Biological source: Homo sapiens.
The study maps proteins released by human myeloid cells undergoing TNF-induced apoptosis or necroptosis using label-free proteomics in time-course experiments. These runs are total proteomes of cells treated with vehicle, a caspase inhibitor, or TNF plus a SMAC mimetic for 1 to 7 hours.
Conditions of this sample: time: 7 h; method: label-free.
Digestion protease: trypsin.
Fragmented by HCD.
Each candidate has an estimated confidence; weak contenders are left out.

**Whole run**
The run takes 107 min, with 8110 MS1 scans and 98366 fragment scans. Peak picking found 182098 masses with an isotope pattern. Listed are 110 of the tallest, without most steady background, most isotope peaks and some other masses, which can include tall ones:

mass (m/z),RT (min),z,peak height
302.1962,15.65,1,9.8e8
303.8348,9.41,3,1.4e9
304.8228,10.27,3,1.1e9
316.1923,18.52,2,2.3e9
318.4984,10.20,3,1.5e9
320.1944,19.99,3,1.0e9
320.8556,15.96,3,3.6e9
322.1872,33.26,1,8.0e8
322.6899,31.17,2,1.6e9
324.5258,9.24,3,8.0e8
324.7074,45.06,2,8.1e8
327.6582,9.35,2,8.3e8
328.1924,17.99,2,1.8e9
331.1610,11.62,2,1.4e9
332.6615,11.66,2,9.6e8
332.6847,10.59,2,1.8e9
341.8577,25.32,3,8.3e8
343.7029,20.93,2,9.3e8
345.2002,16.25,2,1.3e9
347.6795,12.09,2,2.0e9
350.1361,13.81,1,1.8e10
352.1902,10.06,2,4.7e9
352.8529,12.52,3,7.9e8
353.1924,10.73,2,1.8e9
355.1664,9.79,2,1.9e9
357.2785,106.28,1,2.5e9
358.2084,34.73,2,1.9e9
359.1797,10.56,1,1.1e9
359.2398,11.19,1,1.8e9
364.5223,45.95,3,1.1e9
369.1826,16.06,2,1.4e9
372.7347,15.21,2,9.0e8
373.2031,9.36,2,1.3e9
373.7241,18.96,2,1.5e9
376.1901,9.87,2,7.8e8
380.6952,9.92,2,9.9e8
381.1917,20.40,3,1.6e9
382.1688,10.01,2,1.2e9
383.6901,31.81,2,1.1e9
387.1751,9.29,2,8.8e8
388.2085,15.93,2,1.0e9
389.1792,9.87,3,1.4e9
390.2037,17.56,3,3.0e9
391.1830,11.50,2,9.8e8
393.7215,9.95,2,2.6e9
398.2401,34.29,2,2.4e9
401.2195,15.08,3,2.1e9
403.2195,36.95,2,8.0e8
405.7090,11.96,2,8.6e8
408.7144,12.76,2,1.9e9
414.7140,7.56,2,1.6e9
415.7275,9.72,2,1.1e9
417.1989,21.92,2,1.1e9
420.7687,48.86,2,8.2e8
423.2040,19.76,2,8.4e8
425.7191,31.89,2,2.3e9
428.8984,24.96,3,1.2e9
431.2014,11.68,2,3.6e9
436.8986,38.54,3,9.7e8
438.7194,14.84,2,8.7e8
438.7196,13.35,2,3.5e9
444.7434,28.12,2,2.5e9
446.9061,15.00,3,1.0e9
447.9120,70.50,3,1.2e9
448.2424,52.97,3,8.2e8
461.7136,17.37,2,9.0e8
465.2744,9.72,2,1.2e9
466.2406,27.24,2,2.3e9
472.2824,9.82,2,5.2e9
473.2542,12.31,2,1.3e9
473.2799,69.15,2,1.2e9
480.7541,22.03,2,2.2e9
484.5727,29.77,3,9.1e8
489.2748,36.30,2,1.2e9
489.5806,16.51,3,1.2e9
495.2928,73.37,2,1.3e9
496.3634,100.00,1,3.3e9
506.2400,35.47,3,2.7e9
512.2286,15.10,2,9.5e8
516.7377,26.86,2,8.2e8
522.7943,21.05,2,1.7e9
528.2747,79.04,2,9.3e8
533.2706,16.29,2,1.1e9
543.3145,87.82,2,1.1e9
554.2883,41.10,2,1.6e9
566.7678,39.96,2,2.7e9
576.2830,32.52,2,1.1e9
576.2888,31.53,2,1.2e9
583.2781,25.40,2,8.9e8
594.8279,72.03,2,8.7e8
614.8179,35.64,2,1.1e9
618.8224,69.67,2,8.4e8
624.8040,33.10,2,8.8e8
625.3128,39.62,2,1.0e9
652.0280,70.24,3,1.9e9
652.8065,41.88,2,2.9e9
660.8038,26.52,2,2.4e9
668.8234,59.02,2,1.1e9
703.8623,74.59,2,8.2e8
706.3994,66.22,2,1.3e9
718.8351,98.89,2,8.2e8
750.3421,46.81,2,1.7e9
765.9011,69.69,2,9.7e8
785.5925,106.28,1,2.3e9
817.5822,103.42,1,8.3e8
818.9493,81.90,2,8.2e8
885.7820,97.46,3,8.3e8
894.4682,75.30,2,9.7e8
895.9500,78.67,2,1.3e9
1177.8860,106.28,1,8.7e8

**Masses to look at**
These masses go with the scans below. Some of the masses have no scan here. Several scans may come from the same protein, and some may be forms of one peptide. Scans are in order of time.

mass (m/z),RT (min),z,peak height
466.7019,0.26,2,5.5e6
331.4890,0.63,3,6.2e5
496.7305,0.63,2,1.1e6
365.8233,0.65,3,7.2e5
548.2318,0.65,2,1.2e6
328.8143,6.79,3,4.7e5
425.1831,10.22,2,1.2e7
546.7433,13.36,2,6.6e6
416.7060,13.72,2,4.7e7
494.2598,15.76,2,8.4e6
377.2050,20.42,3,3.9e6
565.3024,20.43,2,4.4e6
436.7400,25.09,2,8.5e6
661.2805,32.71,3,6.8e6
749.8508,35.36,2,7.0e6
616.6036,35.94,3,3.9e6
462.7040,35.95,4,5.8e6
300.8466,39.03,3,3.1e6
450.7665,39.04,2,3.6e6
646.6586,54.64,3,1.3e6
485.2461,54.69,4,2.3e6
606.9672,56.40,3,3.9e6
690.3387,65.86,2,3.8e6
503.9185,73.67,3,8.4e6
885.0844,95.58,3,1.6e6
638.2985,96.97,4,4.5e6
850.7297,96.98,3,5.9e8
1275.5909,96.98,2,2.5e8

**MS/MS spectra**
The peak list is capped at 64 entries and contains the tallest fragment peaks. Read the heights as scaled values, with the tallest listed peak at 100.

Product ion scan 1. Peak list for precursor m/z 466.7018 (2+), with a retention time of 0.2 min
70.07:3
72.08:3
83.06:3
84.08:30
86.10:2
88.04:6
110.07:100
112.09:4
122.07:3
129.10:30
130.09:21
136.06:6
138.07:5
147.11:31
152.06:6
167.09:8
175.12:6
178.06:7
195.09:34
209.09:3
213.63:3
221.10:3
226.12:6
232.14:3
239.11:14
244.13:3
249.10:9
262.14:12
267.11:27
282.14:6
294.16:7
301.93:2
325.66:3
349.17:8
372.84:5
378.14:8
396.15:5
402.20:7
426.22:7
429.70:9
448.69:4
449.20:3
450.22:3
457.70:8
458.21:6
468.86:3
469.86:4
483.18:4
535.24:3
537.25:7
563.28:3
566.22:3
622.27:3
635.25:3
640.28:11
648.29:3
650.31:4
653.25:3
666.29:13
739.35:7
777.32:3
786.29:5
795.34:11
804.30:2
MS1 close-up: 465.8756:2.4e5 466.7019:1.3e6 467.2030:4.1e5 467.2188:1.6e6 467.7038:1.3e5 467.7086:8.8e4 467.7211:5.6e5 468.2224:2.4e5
Assigned peaks: [(147.11, "y1"), (262.14, "y2"), (349.17, "y3"), (450.22, "y4"), (537.25, "y5"), (666.29, "y6"), (795.34, "y7"), (267.11, "b2"), (396.15, "b3"), (483.18, "b4"), (786.29, "b7"), (129.10, "y1-H2O"), (130.09, "y1-NH3"), (244.13, "y2-H2O"), (648.29, "y6-H2O"), (777.32, "y7-H2O"), (249.10, "b2-H2O"), (378.14, "b3-H2O"), (566.22, "b5-H2O"), (653.25, "b6-H2O"), (239.11, "a2"), (457.70, "prec-H2O++"), (84.08, "K-NH3 immonium"), (88.04, "D immonium"), (110.07, "H immonium")]
ID: HEESTSDK, very strong
Source protein: Lysophosphatidylcholine acyltransferase 2 (LPCAT2, Q7L5N7)

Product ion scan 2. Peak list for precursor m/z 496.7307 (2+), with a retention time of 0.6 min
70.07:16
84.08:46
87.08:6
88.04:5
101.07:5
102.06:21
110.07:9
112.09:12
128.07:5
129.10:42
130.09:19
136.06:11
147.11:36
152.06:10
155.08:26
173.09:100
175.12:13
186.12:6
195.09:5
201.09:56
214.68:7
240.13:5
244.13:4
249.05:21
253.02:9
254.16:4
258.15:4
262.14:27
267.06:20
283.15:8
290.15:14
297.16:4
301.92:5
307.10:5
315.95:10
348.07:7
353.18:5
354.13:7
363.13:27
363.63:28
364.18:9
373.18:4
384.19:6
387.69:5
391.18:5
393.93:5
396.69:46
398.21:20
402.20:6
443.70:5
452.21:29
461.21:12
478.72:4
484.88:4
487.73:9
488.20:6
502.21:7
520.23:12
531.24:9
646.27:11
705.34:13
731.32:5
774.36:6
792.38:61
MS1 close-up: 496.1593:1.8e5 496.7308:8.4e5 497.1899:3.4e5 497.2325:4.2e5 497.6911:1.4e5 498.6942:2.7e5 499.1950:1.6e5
Assigned peaks: [(147.11, "y1"), (262.14, "y2"), (391.18, "y3"), (520.23, "y4"), (705.34, "y6"), (353.18, "y6++"), (792.38, "y7"), (396.69, "y7++"), (461.21, "y8++"), (201.09, "b2"), (731.32, "b7"), (129.10, "y1-H2O"), (130.09, "y1-NH3"), (244.13, "y2-H2O"), (373.18, "y3-H2O"), (502.21, "y4-H2O"), (774.36, "y7-H2O"), (387.69, "y7-H2O++"), (452.21, "y8-H2O++"), (173.09, "a2"), (487.73, "prec-H2O++"), (186.12, "internal GK"), (240.13, "internal KE-H2O"), (258.15, "internal KE"), (402.20, "internal ESGK"), (84.08, "K-NH3 immonium"), (88.04, "D immonium"), (102.06, "E immonium")]
ID: AESGKEEDK, very strong
Source protein: Translocation protein SEC62 (SEC62, Q99442)

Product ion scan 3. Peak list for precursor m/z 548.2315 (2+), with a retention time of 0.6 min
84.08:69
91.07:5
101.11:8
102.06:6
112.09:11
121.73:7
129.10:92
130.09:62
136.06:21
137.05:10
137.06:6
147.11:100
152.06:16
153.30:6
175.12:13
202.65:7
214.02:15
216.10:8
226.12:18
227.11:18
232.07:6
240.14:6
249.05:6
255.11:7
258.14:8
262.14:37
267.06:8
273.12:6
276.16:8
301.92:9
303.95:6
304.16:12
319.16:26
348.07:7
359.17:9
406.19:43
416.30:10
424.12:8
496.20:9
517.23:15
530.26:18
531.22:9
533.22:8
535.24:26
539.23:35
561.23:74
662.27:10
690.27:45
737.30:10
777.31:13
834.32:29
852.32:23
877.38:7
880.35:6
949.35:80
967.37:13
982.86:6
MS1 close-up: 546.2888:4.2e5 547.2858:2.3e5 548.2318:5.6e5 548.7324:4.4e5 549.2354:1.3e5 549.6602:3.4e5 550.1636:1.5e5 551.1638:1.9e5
Assigned peaks: [(147.11, "y1"), (262.14, "y2"), (319.16, "y3"), (406.19, "y4"), (535.24, "y5"), (737.30, "y7"), (852.32, "y8"), (359.17, "b3"), (561.23, "b5"), (690.27, "b6"), (777.31, "b7"), (834.32, "b8"), (949.35, "b9"), (129.10, "y1-H2O"), (130.09, "y1-NH3"), (517.23, "y5-H2O"), (496.20, "y9-NH3++"), (227.11, "b2-NH3"), (662.27, "a6"), (539.23, "prec-H2O++"), (84.08, "K-NH3 immonium"), (101.11, "K immonium"), (102.06, "E immonium"), (112.09, "R-NH3 immonium")]
ID: SRDSDESGDK, very strong
Source protein: Torsin-1A-interacting protein 1 (TOR1AIP1, Q5JTV8)

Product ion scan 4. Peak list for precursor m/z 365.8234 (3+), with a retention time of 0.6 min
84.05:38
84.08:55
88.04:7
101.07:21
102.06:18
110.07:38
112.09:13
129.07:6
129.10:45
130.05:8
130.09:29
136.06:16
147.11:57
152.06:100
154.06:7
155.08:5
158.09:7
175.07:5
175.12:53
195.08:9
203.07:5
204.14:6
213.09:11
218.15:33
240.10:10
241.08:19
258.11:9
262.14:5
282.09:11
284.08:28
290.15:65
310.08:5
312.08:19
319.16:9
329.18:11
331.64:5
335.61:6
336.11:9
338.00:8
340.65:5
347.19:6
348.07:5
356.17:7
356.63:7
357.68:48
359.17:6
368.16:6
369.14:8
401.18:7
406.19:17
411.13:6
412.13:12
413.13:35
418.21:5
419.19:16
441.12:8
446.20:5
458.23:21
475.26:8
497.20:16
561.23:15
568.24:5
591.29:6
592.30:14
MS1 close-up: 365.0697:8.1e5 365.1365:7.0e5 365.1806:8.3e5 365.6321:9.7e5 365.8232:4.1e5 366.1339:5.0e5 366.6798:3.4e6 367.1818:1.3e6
Same neutral mass as scan 3, at another charge and at about the same time. Shared peaks include that scan's b3, b5, y1, y2, y3 and y4.
Assigned peaks: [(147.11, "y1"), (262.14, "y2"), (319.16, "y3"), (406.19, "y4"), (359.17, "b3"), (446.20, "b4"), (561.23, "b5"), (129.10, "y1-H2O"), (130.09, "y1-NH3"), (418.21, "a4"), (84.05, "E-H2O immonium"), (84.08, "K-NH3 immonium"), (88.04, "D immonium"), (102.06, "E immonium"), (112.09, "R-NH3 immonium")]
ID: SRDSDESGDK, strong
Source protein: Torsin-1A-interacting protein 1 (TOR1AIP1, Q5JTV8)

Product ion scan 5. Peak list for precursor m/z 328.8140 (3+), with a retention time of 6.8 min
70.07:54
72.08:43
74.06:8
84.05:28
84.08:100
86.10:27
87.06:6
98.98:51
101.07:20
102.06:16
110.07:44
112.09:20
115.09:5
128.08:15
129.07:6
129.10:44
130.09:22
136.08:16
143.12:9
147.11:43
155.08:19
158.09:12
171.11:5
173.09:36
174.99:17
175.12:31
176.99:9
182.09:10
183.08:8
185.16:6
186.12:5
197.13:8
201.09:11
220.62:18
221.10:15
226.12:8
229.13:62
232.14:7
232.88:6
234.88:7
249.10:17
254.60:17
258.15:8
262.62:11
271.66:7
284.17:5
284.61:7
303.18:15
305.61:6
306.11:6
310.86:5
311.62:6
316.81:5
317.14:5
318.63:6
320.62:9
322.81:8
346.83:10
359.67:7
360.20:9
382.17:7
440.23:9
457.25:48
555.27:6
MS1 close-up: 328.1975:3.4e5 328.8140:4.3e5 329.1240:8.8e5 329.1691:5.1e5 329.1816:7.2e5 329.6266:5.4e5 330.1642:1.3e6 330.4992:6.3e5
Assigned peaks: [(175.12, "y1"), (303.18, "y2"), (440.23, "y3"), (220.62, "y3++"), (555.27, "y4"), (359.67, "y5++"), (158.09, "y1-NH3"), (249.10, "b2-H2O"), (102.06, "a1"), (322.81, "prec-H2O+++"), (84.05, "E-H2O immonium"), (101.07, "Q immonium"), (110.07, "H immonium"), (112.09, "R-NH3 immonium"), (136.08, "Y immonium")]
ID: EHYDHQR, moderate
Source protein: 2-(3-amino-3-carboxypropyl)histidine synthase subunit 1 (DPH1, Q9BZG8), if the peptide is right

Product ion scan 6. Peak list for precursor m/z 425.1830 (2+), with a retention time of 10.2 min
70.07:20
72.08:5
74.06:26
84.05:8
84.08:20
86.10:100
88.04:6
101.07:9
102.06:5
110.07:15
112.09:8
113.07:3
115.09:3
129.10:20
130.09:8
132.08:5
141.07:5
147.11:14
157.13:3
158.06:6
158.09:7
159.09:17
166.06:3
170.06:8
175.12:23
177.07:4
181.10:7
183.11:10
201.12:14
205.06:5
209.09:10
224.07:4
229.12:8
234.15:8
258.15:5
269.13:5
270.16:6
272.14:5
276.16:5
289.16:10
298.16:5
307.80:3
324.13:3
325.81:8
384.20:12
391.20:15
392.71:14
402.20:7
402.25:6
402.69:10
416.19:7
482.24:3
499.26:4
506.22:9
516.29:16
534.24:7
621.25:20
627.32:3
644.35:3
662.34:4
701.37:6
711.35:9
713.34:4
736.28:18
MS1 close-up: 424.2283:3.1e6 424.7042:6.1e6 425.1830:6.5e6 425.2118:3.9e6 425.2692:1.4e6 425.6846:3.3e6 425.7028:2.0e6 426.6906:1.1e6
Assigned peaks: [(175.12, "y1"), (391.20, "y3"), (506.22, "y4"), (621.25, "y5"), (736.28, "y6"), (229.12, "b2"), (158.09, "y1-NH3"), (201.12, "a2"), (84.05, "E-H2O immonium"), (86.10, "L/I immonium"), (88.04, "D immonium"), (102.06, "E immonium"), (112.09, "R-NH3 immonium")]
ID: LDDDSER, very strong
Source protein: Cullin-associated NEDD8-dissociated protein 1 (CAND1, Q86VP6)

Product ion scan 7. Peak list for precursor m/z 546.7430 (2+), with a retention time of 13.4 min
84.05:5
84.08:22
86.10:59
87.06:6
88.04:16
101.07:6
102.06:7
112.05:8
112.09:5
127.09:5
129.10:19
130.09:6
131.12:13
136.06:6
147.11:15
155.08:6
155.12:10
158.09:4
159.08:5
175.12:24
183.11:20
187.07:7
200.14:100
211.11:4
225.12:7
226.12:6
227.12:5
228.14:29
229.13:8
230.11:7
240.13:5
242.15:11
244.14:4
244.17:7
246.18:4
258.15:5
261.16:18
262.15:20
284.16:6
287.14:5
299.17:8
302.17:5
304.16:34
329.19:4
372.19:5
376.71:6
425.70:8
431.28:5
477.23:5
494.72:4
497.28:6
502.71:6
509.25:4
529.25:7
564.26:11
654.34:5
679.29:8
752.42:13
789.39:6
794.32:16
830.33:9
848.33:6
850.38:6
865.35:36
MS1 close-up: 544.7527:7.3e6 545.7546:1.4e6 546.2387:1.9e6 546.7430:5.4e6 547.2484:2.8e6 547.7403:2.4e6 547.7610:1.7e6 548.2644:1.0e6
Assigned peaks: [(147.11, "y1"), (261.16, "y2"), (477.23, "y4"), (564.26, "y5"), (679.29, "y6"), (794.32, "y7"), (865.35, "y8"), (228.14, "b2"), (299.17, "b3"), (129.10, "y1-H2O"), (130.09, "y1-NH3"), (372.19, "y3-H2O"), (848.33, "y8-NH3"), (211.11, "b2-NH3"), (87.06, "a1"), (200.14, "a2"), (159.08, "internal AD-CO"), (187.07, "internal AD"), (84.05, "E-H2O immonium"), (84.08, "K-NH3 immonium"), (86.10, "L/I immonium"), (88.04, "D immonium"), (102.06, "E immonium")]
ID: NLADDSSENK, very strong
Source protein: Replication factor C subunit 1 (RFC1, P35251)

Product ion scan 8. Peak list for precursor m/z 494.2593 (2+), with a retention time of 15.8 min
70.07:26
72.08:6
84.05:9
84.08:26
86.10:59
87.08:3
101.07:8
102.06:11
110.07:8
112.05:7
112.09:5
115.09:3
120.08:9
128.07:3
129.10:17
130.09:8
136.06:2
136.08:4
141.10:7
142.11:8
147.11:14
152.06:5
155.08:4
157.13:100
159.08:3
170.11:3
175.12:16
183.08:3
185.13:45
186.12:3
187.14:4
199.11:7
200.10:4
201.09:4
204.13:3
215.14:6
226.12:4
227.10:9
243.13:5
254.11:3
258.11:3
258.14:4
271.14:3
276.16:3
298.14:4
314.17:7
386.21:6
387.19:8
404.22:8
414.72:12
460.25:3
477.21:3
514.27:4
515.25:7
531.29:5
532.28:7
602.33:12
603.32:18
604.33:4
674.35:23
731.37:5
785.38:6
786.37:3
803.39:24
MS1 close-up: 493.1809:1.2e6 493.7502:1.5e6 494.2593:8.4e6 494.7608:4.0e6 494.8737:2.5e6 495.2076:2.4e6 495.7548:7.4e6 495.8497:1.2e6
Assigned peaks: [(147.11, "y1"), (276.16, "y2"), (404.22, "y3"), (532.28, "y4"), (603.32, "y5"), (674.35, "y6"), (803.39, "y7"), (185.13, "b2"), (314.17, "b3"), (129.10, "y1-H2O"), (130.09, "y1-NH3"), (258.14, "y2-H2O"), (386.21, "y3-H2O"), (387.19, "y3-NH3"), (514.27, "y4-H2O"), (515.25, "y4-NH3"), (785.38, "y7-H2O"), (786.37, "y7-NH3"), (157.13, "a2"), (183.08, "internal EA-H2O"), (200.10, "internal AQ"), (201.09, "internal EA"), (215.14, "internal LE-CO"), (243.13, "internal LE"), (271.14, "internal AAQ"), (84.05, "E-H2O immonium"), (84.08, "K-NH3 immonium"), (86.10, "L/I immonium"), (101.07, "Q immonium"), (102.06, "E immonium")]
ID: ALEAAQQEK, very strong
Source protein: TBC1 domain family member 2A (TBC1D2, Q9BYX2)
Probably mixed in: ASPEAASTPR (2+, m/z 493.75): b2 159.08, y1 175.12, y4 460.25, y5 531.29, y6 602.33, y7 731.37

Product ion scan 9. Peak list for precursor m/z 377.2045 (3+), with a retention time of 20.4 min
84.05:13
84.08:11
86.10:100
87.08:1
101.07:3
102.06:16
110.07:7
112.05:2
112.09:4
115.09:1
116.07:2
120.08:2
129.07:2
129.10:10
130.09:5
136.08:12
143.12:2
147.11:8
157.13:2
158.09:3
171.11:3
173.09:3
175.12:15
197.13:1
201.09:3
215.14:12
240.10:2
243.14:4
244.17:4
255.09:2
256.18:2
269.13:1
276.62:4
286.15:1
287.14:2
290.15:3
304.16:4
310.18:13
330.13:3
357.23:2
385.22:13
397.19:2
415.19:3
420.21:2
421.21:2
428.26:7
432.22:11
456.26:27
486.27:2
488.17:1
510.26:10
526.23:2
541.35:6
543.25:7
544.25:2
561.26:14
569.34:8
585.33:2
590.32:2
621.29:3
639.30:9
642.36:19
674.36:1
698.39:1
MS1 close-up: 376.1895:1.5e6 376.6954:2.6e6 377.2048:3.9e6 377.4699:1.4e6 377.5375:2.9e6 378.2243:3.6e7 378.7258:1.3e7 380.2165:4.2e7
Assigned peaks: [(175.12, "y1"), (304.16, "y2"), (432.22, "y3"), (561.26, "y4"), (674.36, "y5"), (256.18, "b2"), (385.22, "b3"), (456.26, "b4"), (569.34, "b5"), (698.39, "b6"), (158.09, "y1-NH3"), (286.15, "y2-H2O"), (287.14, "y2-NH3"), (415.19, "y3-NH3"), (543.25, "y4-H2O"), (357.23, "a3"), (428.26, "a4"), (541.35, "a5"), (173.09, "internal EA-CO"), (201.09, "internal EA"), (215.14, "internal LE-CO"), (243.14, "internal LE"), (84.05, "E-H2O immonium"), (86.10, "L/I immonium"), (101.07, "Q immonium"), (102.06, "E immonium"), (112.09, "R-NH3 immonium")]
ID: RVEALEQER, very strong
Source protein: TBC1 domain family member 2A (TBC1D2, Q9BYX2)

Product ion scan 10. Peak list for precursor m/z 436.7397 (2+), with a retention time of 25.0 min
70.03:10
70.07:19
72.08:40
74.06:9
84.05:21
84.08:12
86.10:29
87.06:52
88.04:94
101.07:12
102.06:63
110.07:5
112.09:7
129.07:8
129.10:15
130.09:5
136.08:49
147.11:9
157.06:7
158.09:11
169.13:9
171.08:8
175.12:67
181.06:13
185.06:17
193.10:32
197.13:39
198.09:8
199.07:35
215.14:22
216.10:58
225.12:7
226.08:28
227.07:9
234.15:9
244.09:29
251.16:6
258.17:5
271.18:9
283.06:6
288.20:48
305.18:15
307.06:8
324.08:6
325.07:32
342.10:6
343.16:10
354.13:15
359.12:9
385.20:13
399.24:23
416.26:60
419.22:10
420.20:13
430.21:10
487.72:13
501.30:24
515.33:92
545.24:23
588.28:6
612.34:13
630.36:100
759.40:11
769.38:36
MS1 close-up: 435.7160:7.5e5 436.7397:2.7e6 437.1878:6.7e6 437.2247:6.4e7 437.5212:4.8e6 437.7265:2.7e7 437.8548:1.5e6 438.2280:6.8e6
Assigned peaks: [(147.11, "y1"), (234.15, "y2"), (305.18, "y3"), (501.30, "y5"), (251.16, "y5++"), (129.10, "y1-H2O"), (130.09, "y1-NH3"), (612.34, "y6-H2O"), (225.12, "b2-H2O"), (102.06, "a1"), (215.14, "a2"), (70.07, "P immonium"), (72.08, "V immonium"), (84.05, "E-H2O immonium"), (84.08, "K-NH3 immonium"), (86.10, "L/I immonium")]
ID: EIEPVASK, very strong
Source protein: Replication factor C subunit 1 (RFC1, P35251)

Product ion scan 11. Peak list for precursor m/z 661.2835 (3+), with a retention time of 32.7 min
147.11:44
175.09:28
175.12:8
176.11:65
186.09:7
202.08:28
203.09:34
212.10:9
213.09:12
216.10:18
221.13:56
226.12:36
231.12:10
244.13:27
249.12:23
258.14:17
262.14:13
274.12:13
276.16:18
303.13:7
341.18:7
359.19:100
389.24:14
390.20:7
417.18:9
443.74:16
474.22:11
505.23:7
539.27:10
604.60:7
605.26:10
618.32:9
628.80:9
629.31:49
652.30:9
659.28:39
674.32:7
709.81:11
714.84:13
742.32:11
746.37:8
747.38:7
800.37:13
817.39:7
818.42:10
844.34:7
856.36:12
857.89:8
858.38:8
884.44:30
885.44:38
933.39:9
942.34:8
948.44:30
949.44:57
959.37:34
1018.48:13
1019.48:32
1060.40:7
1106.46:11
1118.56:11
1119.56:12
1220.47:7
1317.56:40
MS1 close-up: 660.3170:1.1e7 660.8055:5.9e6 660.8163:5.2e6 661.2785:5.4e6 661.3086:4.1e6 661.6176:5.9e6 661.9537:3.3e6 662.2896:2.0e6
Assigned peaks: [(147.11, "y1"), (262.14, "y2"), (359.19, "y3"), (474.22, "y4"), (605.26, "y5"), (742.32, "y6"), (856.36, "y7"), (1106.46, "y9"), (1317.56, "y11"), (659.28, "y11++"), (709.81, "y12++"), (249.12, "b2"), (244.13, "y2-H2O"), (341.18, "y3-H2O"), (231.12, "b2-H2O"), (858.38, "b8-H2O"), (221.13, "a2"), (303.13, "internal TNS"), (417.18, "internal TNSN")]
ID: FTNSNTPNSYNHMDPDK, very strong
Source protein: Torsin-1A-interacting protein 1 (TOR1AIP1, Q5JTV8)
Probably mixed in: AMVSNAQLDNEK (2+, m/z 660.32): b2 203.09, y2 276.16, y3 390.20, y4 505.23, y5 618.32, y6 746.37, y9 1018.48

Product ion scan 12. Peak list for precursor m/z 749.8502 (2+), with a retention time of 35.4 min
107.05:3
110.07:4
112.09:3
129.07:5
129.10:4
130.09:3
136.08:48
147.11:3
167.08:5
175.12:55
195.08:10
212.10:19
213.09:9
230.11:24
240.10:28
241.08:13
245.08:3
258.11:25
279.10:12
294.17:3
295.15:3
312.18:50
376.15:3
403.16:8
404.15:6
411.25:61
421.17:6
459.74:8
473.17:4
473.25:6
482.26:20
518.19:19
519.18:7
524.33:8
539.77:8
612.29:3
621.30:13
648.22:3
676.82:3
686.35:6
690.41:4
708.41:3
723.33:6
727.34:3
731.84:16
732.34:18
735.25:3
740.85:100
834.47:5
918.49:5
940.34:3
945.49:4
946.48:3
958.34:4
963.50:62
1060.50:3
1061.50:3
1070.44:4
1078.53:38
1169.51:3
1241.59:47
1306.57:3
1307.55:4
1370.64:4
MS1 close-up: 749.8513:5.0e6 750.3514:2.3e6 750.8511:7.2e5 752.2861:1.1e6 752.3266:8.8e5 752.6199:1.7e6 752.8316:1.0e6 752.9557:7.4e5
Assigned peaks: [(175.12, "y1"), (312.18, "y2"), (411.25, "y3"), (524.33, "y4"), (690.41, "y6"), (834.47, "y8"), (963.50, "y9"), (482.26, "y9++"), (1078.53, "y10"), (539.77, "y10++"), (1241.59, "y11"), (621.30, "y11++"), (1370.64, "y12"), (258.11, "b2"), (421.17, "b3"), (294.17, "y2-H2O"), (295.15, "y2-NH3"), (945.49, "y9-H2O"), (946.48, "y9-NH3"), (473.25, "y9-H2O++"), (1061.50, "y10-NH3"), (612.29, "y11-H2O++"), (676.82, "y12-H2O++"), (240.10, "b2-H2O"), (241.08, "b2-NH3"), (403.16, "b3-H2O"), (404.15, "b3-NH3"), (518.19, "b4-H2O"), (519.18, "b4-NH3"), (648.22, "b5-NH3"), (735.25, "b6-NH3"), (958.34, "b9-NH3"), (1070.44, "b10-H2O"), (1169.51, "b11-H2O"), (1306.57, "b12-H2O"), (1307.55, "b12-NH3"), (230.11, "a2"), (740.85, "prec-H2O++"), (167.08, "internal PS[Dehydrated]"), (245.08, "internal DE"), (279.10, "internal YD"), (110.07, "H immonium"), (112.09, "R-NH3 immonium"), (136.08, "Y immonium")]
ID: QEYDESGPS[Dehydrated]IVHR, moderate; alternatively QEYDES[Dehydrated]GPSIVHR, very weak
Positional isomers that this scan does not fully resolve.
Source protein: Actin, cytoplasmic 1 (ACTB, P60709) (or a close relative)

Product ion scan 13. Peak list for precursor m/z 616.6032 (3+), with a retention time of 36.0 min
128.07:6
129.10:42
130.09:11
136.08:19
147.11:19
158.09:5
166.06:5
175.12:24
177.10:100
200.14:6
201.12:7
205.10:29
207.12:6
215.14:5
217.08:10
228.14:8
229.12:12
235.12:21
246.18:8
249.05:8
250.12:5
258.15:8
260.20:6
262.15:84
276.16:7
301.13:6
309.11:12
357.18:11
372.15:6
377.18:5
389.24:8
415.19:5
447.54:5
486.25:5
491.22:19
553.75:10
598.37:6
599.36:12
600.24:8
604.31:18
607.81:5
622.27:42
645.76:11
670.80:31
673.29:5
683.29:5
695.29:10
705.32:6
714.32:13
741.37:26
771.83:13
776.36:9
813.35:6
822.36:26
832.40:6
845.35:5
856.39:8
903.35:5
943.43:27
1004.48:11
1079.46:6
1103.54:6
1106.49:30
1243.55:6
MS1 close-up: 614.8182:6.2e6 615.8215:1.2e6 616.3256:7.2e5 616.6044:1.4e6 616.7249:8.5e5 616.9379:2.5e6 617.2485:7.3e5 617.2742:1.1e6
Assigned peaks: [(175.12, "y1"), (262.15, "y2"), (377.18, "y3"), (491.22, "y4"), (604.31, "y5"), (741.37, "y6"), (856.39, "y7"), (943.43, "y8"), (1106.49, "y9"), (553.75, "y9++"), (1243.55, "y10"), (622.27, "y10++"), (670.80, "y11++"), (714.32, "y12++"), (771.83, "y13++"), (822.36, "y14++"), (205.10, "b2"), (158.09, "y1-NH3"), (705.32, "y12-H2O++"), (813.35, "y14-H2O++"), (177.10, "a2"), (200.14, "internal LN-CO"), (207.12, "internal PH-CO"), (217.08, "internal TD"), (228.14, "internal LN"), (235.12, "internal PH"), (301.13, "internal HY"), (136.08, "Y immonium")]
ID: GFTDSPHYSDHLNDSR, very strong
Source protein: Transcription factor 12 (TCF12, Q99081)

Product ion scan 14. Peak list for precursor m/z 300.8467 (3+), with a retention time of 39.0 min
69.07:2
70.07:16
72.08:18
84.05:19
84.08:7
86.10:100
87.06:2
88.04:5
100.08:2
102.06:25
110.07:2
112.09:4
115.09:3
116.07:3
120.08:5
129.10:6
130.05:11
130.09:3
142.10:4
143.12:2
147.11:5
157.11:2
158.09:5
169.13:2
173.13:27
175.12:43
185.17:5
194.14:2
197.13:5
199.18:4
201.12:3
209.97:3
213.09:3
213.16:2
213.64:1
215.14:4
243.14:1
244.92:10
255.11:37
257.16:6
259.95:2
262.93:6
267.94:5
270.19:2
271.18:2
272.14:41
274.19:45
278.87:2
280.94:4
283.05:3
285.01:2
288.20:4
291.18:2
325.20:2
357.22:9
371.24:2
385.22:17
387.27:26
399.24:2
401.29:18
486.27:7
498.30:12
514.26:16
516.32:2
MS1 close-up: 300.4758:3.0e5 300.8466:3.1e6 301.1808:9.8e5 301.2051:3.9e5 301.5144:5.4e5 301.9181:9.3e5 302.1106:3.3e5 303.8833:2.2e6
Assigned peaks: [(175.12, "y1"), (274.19, "y2"), (387.27, "y3"), (194.14, "y3++"), (272.14, "b2"), (385.22, "b3"), (514.26, "b4"), (157.11, "y1-H2O"), (158.09, "y1-NH3"), (257.16, "y2-NH3"), (498.30, "y4-H2O"), (255.11, "b2-NH3"), (88.04, "a1"), (357.22, "a3"), (486.27, "a4"), (185.17, "internal LV-CO"), (213.16, "internal LV"), (215.14, "internal LE-CO"), (243.14, "internal LE"), (270.19, "internal RL"), (399.24, "internal RLE"), (72.08, "V immonium"), (84.05, "E-H2O immonium"), (86.10, "L/I immonium"), (102.06, "E immonium"), (112.09, "R-NH3 immonium")]
ID: DRLELVR, very strong
Source protein: TBC1 domain family member 2A (TBC1D2, Q9BYX2)

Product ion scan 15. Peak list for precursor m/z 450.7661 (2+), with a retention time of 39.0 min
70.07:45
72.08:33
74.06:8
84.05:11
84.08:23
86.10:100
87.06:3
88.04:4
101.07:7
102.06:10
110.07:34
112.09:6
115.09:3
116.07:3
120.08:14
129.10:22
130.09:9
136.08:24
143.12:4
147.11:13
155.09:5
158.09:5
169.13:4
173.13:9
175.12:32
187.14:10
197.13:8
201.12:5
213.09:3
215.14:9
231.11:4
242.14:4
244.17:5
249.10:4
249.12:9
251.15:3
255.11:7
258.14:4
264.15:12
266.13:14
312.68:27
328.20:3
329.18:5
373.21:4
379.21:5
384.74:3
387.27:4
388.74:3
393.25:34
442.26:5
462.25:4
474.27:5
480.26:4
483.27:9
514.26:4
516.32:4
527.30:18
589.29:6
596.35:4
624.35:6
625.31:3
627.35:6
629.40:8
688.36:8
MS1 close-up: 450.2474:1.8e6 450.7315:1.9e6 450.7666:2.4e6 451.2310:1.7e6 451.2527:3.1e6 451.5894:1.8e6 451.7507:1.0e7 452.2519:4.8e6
The same neutral mass as scan 14, in a different charge state and at about the same time. Recurring here: that scan's b4, y1 and y3.
Assigned peaks: [(175.12, "y1"), (387.27, "y3"), (516.32, "y4"), (629.40, "y5"), (393.25, "y6++"), (514.26, "b4"), (627.35, "b5"), (158.09, "y1-NH3"), (384.74, "y6-NH3++"), (255.11, "b2-NH3"), (249.12, "b4-NH3++"), (88.04, "a1"), (442.26, "prec-NH3++"), (72.08, "V immonium"), (84.05, "E-H2O immonium"), (86.10, "L/I immonium"), (102.06, "E immonium"), (112.09, "R-NH3 immonium")]
ID: DRLELVR, very strong
Source protein: TBC1 domain family member 2A (TBC1D2, Q9BYX2)
Probably mixed in: HQITYLIHQAK (3+, m/z 451.26): y1 147.11, b2 266.13, b3 379.21, b4 480.26, y4 483.27, y5 596.35

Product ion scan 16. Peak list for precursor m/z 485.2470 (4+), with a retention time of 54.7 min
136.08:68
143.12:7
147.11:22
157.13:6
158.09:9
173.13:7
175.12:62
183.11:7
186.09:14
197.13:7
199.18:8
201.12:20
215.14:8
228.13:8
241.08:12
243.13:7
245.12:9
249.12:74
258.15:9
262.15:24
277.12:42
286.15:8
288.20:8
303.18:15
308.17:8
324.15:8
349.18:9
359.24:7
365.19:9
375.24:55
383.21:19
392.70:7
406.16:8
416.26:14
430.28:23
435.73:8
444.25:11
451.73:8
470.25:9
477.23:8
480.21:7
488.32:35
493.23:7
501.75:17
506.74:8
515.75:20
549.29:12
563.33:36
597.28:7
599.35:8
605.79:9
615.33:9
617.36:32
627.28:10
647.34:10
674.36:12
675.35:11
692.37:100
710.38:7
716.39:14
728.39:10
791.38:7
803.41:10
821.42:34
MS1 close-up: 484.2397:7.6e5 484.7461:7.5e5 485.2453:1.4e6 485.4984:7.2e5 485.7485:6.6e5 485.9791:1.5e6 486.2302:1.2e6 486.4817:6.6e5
Assigned peaks: [(175.12, "y1"), (262.15, "y2"), (375.24, "y3"), (488.32, "y4"), (617.36, "y5"), (228.13, "b2"), (365.19, "b3"), (615.33, "b5"), (716.39, "b6"), (435.73, "b8++"), (515.75, "b9++"), (597.28, "b10++"), (158.09, "y1-NH3"), (245.12, "y2-NH3"), (599.35, "y5-H2O"), (728.39, "y6-NH3"), (506.74, "b9-H2O++"), (136.08, "Y immonium")]
ID: VQHLHTPGC[Carbamidomethyl]YQELLSR, very strong
Source protein: TBC1 domain family member 2A (TBC1D2, Q9BYX2)

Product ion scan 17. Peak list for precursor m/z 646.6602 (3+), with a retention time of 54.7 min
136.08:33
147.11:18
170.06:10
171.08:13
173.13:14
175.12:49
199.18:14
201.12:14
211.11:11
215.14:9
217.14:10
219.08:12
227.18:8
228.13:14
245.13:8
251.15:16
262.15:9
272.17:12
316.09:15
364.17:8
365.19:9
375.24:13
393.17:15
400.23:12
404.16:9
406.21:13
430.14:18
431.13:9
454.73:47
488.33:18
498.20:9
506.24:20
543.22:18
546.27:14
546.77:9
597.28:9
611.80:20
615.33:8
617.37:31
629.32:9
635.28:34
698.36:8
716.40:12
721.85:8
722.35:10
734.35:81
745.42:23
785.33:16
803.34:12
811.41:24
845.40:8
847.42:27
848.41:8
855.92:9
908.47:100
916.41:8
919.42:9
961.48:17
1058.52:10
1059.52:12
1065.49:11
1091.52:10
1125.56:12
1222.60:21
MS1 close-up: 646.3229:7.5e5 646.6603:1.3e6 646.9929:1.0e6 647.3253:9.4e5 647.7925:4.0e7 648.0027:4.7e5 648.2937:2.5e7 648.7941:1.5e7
The same neutral mass as scan 16, at another charge and at about the same time. Recurring here: scan 16's b3, b5, b10++, y1, y2, y3, y4 and y5.
Assigned peaks: [(175.12, "y1"), (262.15, "y2"), (375.24, "y3"), (488.33, "y4"), (617.37, "y5"), (745.42, "y6"), (908.47, "y7"), (1125.56, "y9"), (1222.60, "y10"), (611.80, "y10++"), (855.92, "y14++"), (228.13, "b2"), (365.19, "b3"), (615.33, "b5"), (597.28, "b10++"), (245.13, "y2-NH3"), (721.85, "y12-H2O++"), (722.35, "y12-NH3++"), (847.42, "y14-NH3++"), (211.11, "b2-NH3"), (698.36, "b6-H2O"), (173.13, "internal LS-CO"), (199.18, "internal LL-CO"), (201.12, "internal LS"), (227.18, "internal LL"), (251.15, "internal HL"), (136.08, "Y immonium")]
ID: VQHLHTPGC[Carbamidomethyl]YQELLSR, very strong
Source protein: TBC1 domain family member 2A (TBC1D2, Q9BYX2)

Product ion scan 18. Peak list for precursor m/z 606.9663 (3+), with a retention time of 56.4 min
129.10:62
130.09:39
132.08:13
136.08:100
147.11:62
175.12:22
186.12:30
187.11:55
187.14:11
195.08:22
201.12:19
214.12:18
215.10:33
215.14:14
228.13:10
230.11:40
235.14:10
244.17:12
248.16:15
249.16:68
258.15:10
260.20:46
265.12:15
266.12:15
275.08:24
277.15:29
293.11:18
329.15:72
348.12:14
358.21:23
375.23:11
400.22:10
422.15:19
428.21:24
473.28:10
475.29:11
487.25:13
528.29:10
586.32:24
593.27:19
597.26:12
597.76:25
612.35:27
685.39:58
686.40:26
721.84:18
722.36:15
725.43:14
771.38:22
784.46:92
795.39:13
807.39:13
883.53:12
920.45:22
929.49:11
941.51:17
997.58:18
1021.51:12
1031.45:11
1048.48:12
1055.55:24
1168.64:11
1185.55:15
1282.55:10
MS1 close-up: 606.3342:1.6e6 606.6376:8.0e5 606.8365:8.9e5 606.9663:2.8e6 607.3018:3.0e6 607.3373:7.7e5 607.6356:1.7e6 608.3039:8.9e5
Assigned peaks: [(147.11, "y1"), (248.16, "y2"), (475.29, "y4"), (612.35, "y5"), (725.43, "y6"), (941.51, "y8"), (1055.55, "y9"), (1168.64, "y10"), (795.39, "y13++"), (230.11, "b2"), (129.10, "y1-H2O"), (130.09, "y1-NH3")]
ID: TQNC[Carbamidomethyl]FLNSEIHQVTK, very strong
Source protein: TBC1 domain family member 2A (TBC1D2, Q9BYX2)

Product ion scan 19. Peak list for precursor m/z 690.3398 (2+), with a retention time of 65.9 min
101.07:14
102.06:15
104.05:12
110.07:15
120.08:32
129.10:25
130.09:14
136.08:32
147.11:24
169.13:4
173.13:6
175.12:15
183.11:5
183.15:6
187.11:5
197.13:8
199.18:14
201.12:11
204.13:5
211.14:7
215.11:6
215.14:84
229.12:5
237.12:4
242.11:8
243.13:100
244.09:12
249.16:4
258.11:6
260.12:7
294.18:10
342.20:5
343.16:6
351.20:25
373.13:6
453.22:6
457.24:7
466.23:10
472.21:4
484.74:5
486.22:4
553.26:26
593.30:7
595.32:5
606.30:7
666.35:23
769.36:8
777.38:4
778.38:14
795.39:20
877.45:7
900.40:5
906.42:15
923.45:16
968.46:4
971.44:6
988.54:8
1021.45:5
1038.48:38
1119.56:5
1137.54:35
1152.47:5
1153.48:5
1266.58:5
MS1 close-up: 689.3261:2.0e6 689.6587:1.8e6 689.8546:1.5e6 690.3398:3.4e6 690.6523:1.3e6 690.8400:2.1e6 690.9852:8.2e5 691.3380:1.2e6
Assigned peaks: [(147.11, "y1"), (294.18, "y2"), (351.20, "y3"), (466.23, "y4"), (553.26, "y5"), (666.35, "y6"), (795.39, "y7"), (923.45, "y8"), (1038.48, "y9"), (1137.54, "y10"), (1266.58, "y11"), (243.13, "b2"), (342.20, "b3"), (129.10, "y1-H2O"), (130.09, "y1-NH3"), (777.38, "y7-H2O"), (906.42, "y8-NH3"), (453.22, "y8-H2O++"), (1021.45, "y9-NH3"), (215.14, "a2"), (173.13, "internal LS-CO"), (183.11, "internal LS-H2O"), (201.12, "internal LS"), (229.12, "internal EV"), (244.09, "internal DQ"), (258.11, "internal QE"), (343.16, "internal VDQ"), (472.21, "internal EVDQ"), (486.22, "internal DQEL"), (101.07, "Q immonium"), (102.06, "E immonium"), (120.08, "F immonium")]
ID: LEVDQELSN[Deamidated]GFK, very strong
Source protein: Torsin-1A-interacting protein 1 (TOR1AIP1, Q5JTV8)

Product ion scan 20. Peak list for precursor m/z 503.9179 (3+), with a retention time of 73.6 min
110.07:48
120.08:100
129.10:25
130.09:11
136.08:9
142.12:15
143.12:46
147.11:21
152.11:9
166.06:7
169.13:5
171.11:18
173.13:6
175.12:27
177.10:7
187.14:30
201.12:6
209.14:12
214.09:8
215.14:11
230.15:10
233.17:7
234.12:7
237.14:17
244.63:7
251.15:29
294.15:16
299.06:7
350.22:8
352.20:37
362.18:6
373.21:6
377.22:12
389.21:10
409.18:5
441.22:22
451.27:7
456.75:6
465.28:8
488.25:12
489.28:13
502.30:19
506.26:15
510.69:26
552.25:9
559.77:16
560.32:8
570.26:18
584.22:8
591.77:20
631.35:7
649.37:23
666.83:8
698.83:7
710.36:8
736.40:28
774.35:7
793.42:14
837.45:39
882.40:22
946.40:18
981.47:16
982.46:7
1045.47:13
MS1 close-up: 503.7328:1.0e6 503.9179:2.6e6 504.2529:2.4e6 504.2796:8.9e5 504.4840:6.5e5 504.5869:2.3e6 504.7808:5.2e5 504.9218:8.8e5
Assigned peaks: [(147.11, "y1"), (294.15, "y2"), (441.22, "y3"), (570.26, "y4"), (774.35, "y6"), (946.40, "y8"), (1045.47, "y9"), (591.77, "y10++"), (698.83, "y12++"), (215.14, "b2"), (465.28, "b4"), (736.40, "b7"), (793.42, "b8"), (129.10, "y1-H2O"), (130.09, "y1-NH3"), (230.15, "y2-CH4SO"), (377.22, "y3-CH4SO"), (552.25, "y4-H2O"), (710.36, "y6-CH4SO"), (882.40, "y8-CH4SO"), (981.47, "y9-CH4SO"), (559.77, "y10-CH4SO++"), (666.83, "y12-CH4SO++"), (187.14, "a2"), (350.22, "internal LHV"), (352.20, "internal TLH"), (409.18, "internal HVGD"), (451.27, "internal TLHV"), (110.07, "H immonium"), (120.08, "F immonium")]
ID: LTLHVGDGFEFM[Oxidation]K, very strong
Source protein: Spermidine synthase (SRM, P19623)
Probably mixed in: GITSFLVDR (2+, m/z 504.28): b2 171.11, y1 175.12, y3 389.21, y4 502.30, b5 506.26, y5 649.37, y7 837.45

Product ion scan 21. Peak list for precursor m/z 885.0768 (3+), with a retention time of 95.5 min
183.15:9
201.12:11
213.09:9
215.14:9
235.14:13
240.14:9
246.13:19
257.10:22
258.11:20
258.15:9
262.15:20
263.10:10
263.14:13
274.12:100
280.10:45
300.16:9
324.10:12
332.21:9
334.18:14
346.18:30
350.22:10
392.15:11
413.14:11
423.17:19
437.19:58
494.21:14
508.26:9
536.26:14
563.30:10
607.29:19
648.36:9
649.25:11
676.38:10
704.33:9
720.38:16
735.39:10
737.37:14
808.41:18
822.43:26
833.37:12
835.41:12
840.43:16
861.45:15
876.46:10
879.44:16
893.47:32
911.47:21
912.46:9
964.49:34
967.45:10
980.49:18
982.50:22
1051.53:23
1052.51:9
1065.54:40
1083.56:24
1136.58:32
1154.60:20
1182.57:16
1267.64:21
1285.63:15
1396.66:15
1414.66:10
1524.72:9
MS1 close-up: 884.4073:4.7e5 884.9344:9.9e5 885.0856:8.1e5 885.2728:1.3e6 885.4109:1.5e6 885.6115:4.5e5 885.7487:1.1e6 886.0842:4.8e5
Assigned peaks: [(563.30, "y5"), (737.37, "y7"), (1414.66, "y14"), (274.12, "b2"), (437.19, "b3"), (536.26, "b4"), (607.29, "b5"), (720.38, "b6"), (835.41, "b7"), (1524.72, "y15-H2O"), (246.13, "a2"), (508.26, "a4"), (300.16, "internal ALD"), (334.18, "internal YVA"), (392.15, "internal DFE"), (423.17, "internal C[Carbamidomethyl]YV"), (494.21, "internal C[Carbamidomethyl]YVA")]
ID: LC[Carbamidomethyl]YVALDFEQEM[Oxidation]ATAASSSSLEKS, strong
Source protein: Actin, cytoplasmic 1 (ACTB, P60709) (or a close relative)

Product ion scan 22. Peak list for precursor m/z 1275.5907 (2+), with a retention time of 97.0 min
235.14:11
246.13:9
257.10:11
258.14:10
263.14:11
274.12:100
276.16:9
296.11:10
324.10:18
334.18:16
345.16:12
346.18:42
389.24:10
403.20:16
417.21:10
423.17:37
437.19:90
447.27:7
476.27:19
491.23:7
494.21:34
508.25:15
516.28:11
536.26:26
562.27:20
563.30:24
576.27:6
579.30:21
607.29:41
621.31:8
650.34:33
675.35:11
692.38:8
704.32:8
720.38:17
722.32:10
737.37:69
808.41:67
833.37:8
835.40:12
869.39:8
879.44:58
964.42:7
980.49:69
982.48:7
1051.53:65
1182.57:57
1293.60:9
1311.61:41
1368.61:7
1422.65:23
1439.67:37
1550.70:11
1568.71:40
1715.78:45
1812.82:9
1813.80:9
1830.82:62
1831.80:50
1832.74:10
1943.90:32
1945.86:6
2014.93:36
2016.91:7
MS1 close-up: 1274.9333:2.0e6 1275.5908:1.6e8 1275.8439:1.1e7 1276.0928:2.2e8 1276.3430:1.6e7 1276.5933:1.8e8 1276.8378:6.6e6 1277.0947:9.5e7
Compared with scan 21, this peptide measures about 103.04 Da lighter. The peaks in common include scan 21's b2, b3, b4, b5, b6 and b7. Moved by the same mass: scan 21's y14 to 1311.61 (y13 here).
Assigned peaks: [(276.16, "y2"), (389.24, "y3"), (476.27, "y4"), (563.30, "y5"), (650.34, "y6"), (737.37, "y7"), (808.41, "y8"), (879.44, "y9"), (980.49, "y10"), (1051.53, "y11"), (1182.57, "y12"), (1311.61, "y13"), (1439.67, "y14"), (1568.71, "y15"), (1715.78, "y16"), (1830.82, "y17"), (1943.90, "y18"), (2014.93, "y19"), (274.12, "b2"), (437.19, "b3"), (536.26, "b4"), (607.29, "b5"), (720.38, "b6"), (835.40, "b7"), (982.48, "b8"), (1368.61, "b11"), (258.14, "y2-H2O"), (1293.60, "y13-H2O"), (1422.65, "y14-NH3"), (1550.70, "y15-H2O"), (246.13, "a2"), (579.30, "a5"), (692.38, "a6"), (235.14, "internal YV-CO"), (263.14, "internal YV"), (296.11, "internal C[Carbamidomethyl]Y-CO"), (324.10, "internal C[Carbamidomethyl]Y"), (334.18, "internal YVA"), (423.17, "internal C[Carbamidomethyl]YV"), (494.21, "internal C[Carbamidomethyl]YVA")]
ID: LC[Carbamidomethyl]YVALDFEQEMATAASSSSLEK, very strong
Source protein: Actin, cytoplasmic 1 (ACTB, P60709) (or a close relative)

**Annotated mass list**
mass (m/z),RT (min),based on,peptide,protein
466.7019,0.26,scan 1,HEESTSDK,LPCAT2
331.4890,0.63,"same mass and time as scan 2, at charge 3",AESGKEEDK,SEC62
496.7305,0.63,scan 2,AESGKEEDK,SEC62
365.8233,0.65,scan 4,SRDSDESGDK,TOR1AIP1
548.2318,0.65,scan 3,SRDSDESGDK,TOR1AIP1
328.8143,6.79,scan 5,EHYDHQR (uncertain),"DPH1, if the peptide is right"
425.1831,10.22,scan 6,LDDDSER,CAND1
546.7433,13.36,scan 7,NLADDSSENK,RFC1
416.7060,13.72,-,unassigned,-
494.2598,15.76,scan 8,ALEAAQQEK,TBC1D2
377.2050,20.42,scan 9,RVEALEQER,TBC1D2
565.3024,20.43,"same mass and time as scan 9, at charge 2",RVEALEQER,TBC1D2
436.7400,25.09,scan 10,EIEPVASK,RFC1
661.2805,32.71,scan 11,FTNSNTPNSYNHMDPDK,TOR1AIP1
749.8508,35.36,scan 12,QEYDESGPS[Dehydrated]IVHR (site uncertain),ACTB (or a close relative)
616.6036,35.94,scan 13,GFTDSPHYSDHLNDSR,TCF12
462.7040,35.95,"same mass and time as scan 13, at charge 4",GFTDSPHYSDHLNDSR,TCF12
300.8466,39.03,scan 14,DRLELVR,TBC1D2
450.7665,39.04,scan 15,DRLELVR,TBC1D2
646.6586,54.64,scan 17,VQHLHTPGC[Carbamidomethyl]YQELLSR,TBC1D2
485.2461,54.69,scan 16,VQHLHTPGC[Carbamidomethyl]YQELLSR,TBC1D2
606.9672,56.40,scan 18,TQNC[Carbamidomethyl]FLNSEIHQVTK,TBC1D2
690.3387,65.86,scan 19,LEVDQELSN[Deamidated]GFK,TOR1AIP1
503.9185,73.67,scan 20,LTLHVGDGFEFM[Oxidation]K,SRM
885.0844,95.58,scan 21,LC[Carbamidomethyl]YVALDFEQEM[Oxidation]ATAASSSSLEKS,ACTB (or a close relative)
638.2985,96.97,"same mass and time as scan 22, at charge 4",LC[Carbamidomethyl]YVALDFEQEMATAASSSSLEK,ACTB (or a close relative)
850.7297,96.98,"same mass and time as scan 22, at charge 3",LC[Carbamidomethyl]YVALDFEQEMATAASSSSLEK,ACTB (or a close relative)
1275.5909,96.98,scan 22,LC[Carbamidomethyl]YVALDFEQEMATAASSSSLEK,ACTB (or a close relative)

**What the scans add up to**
- Scans 3, 4, 11 and 19: 3 peptides of Torsin-1A-interacting protein 1 (TOR1AIP1, Q5JTV8). These scans cover residues 239-248, 459-470 and 540-556 of its 583 residues.
- Scans 7 and 10: 2 peptides of Replication factor C subunit 1 (RFC1, P35251). These scans cover residues 332-339 and 571-580 of its 1148 residues.
- Scans 8, 9, 14, 15, 16, 17 and 18: 5 peptides of TBC1 domain family member 2A (TBC1D2, Q9BYX2). These scans cover residues 335-343, 357-363, 375-383, 466-480 and 643-658 of its 928 residues.
- Scans 12, 21 and 22: 3 peptides of Actin, cytoplasmic 1 (ACTB, P60709). These scans cover residues 216-239 and 360-372 of its 375 residues. Each could also come from a close relative.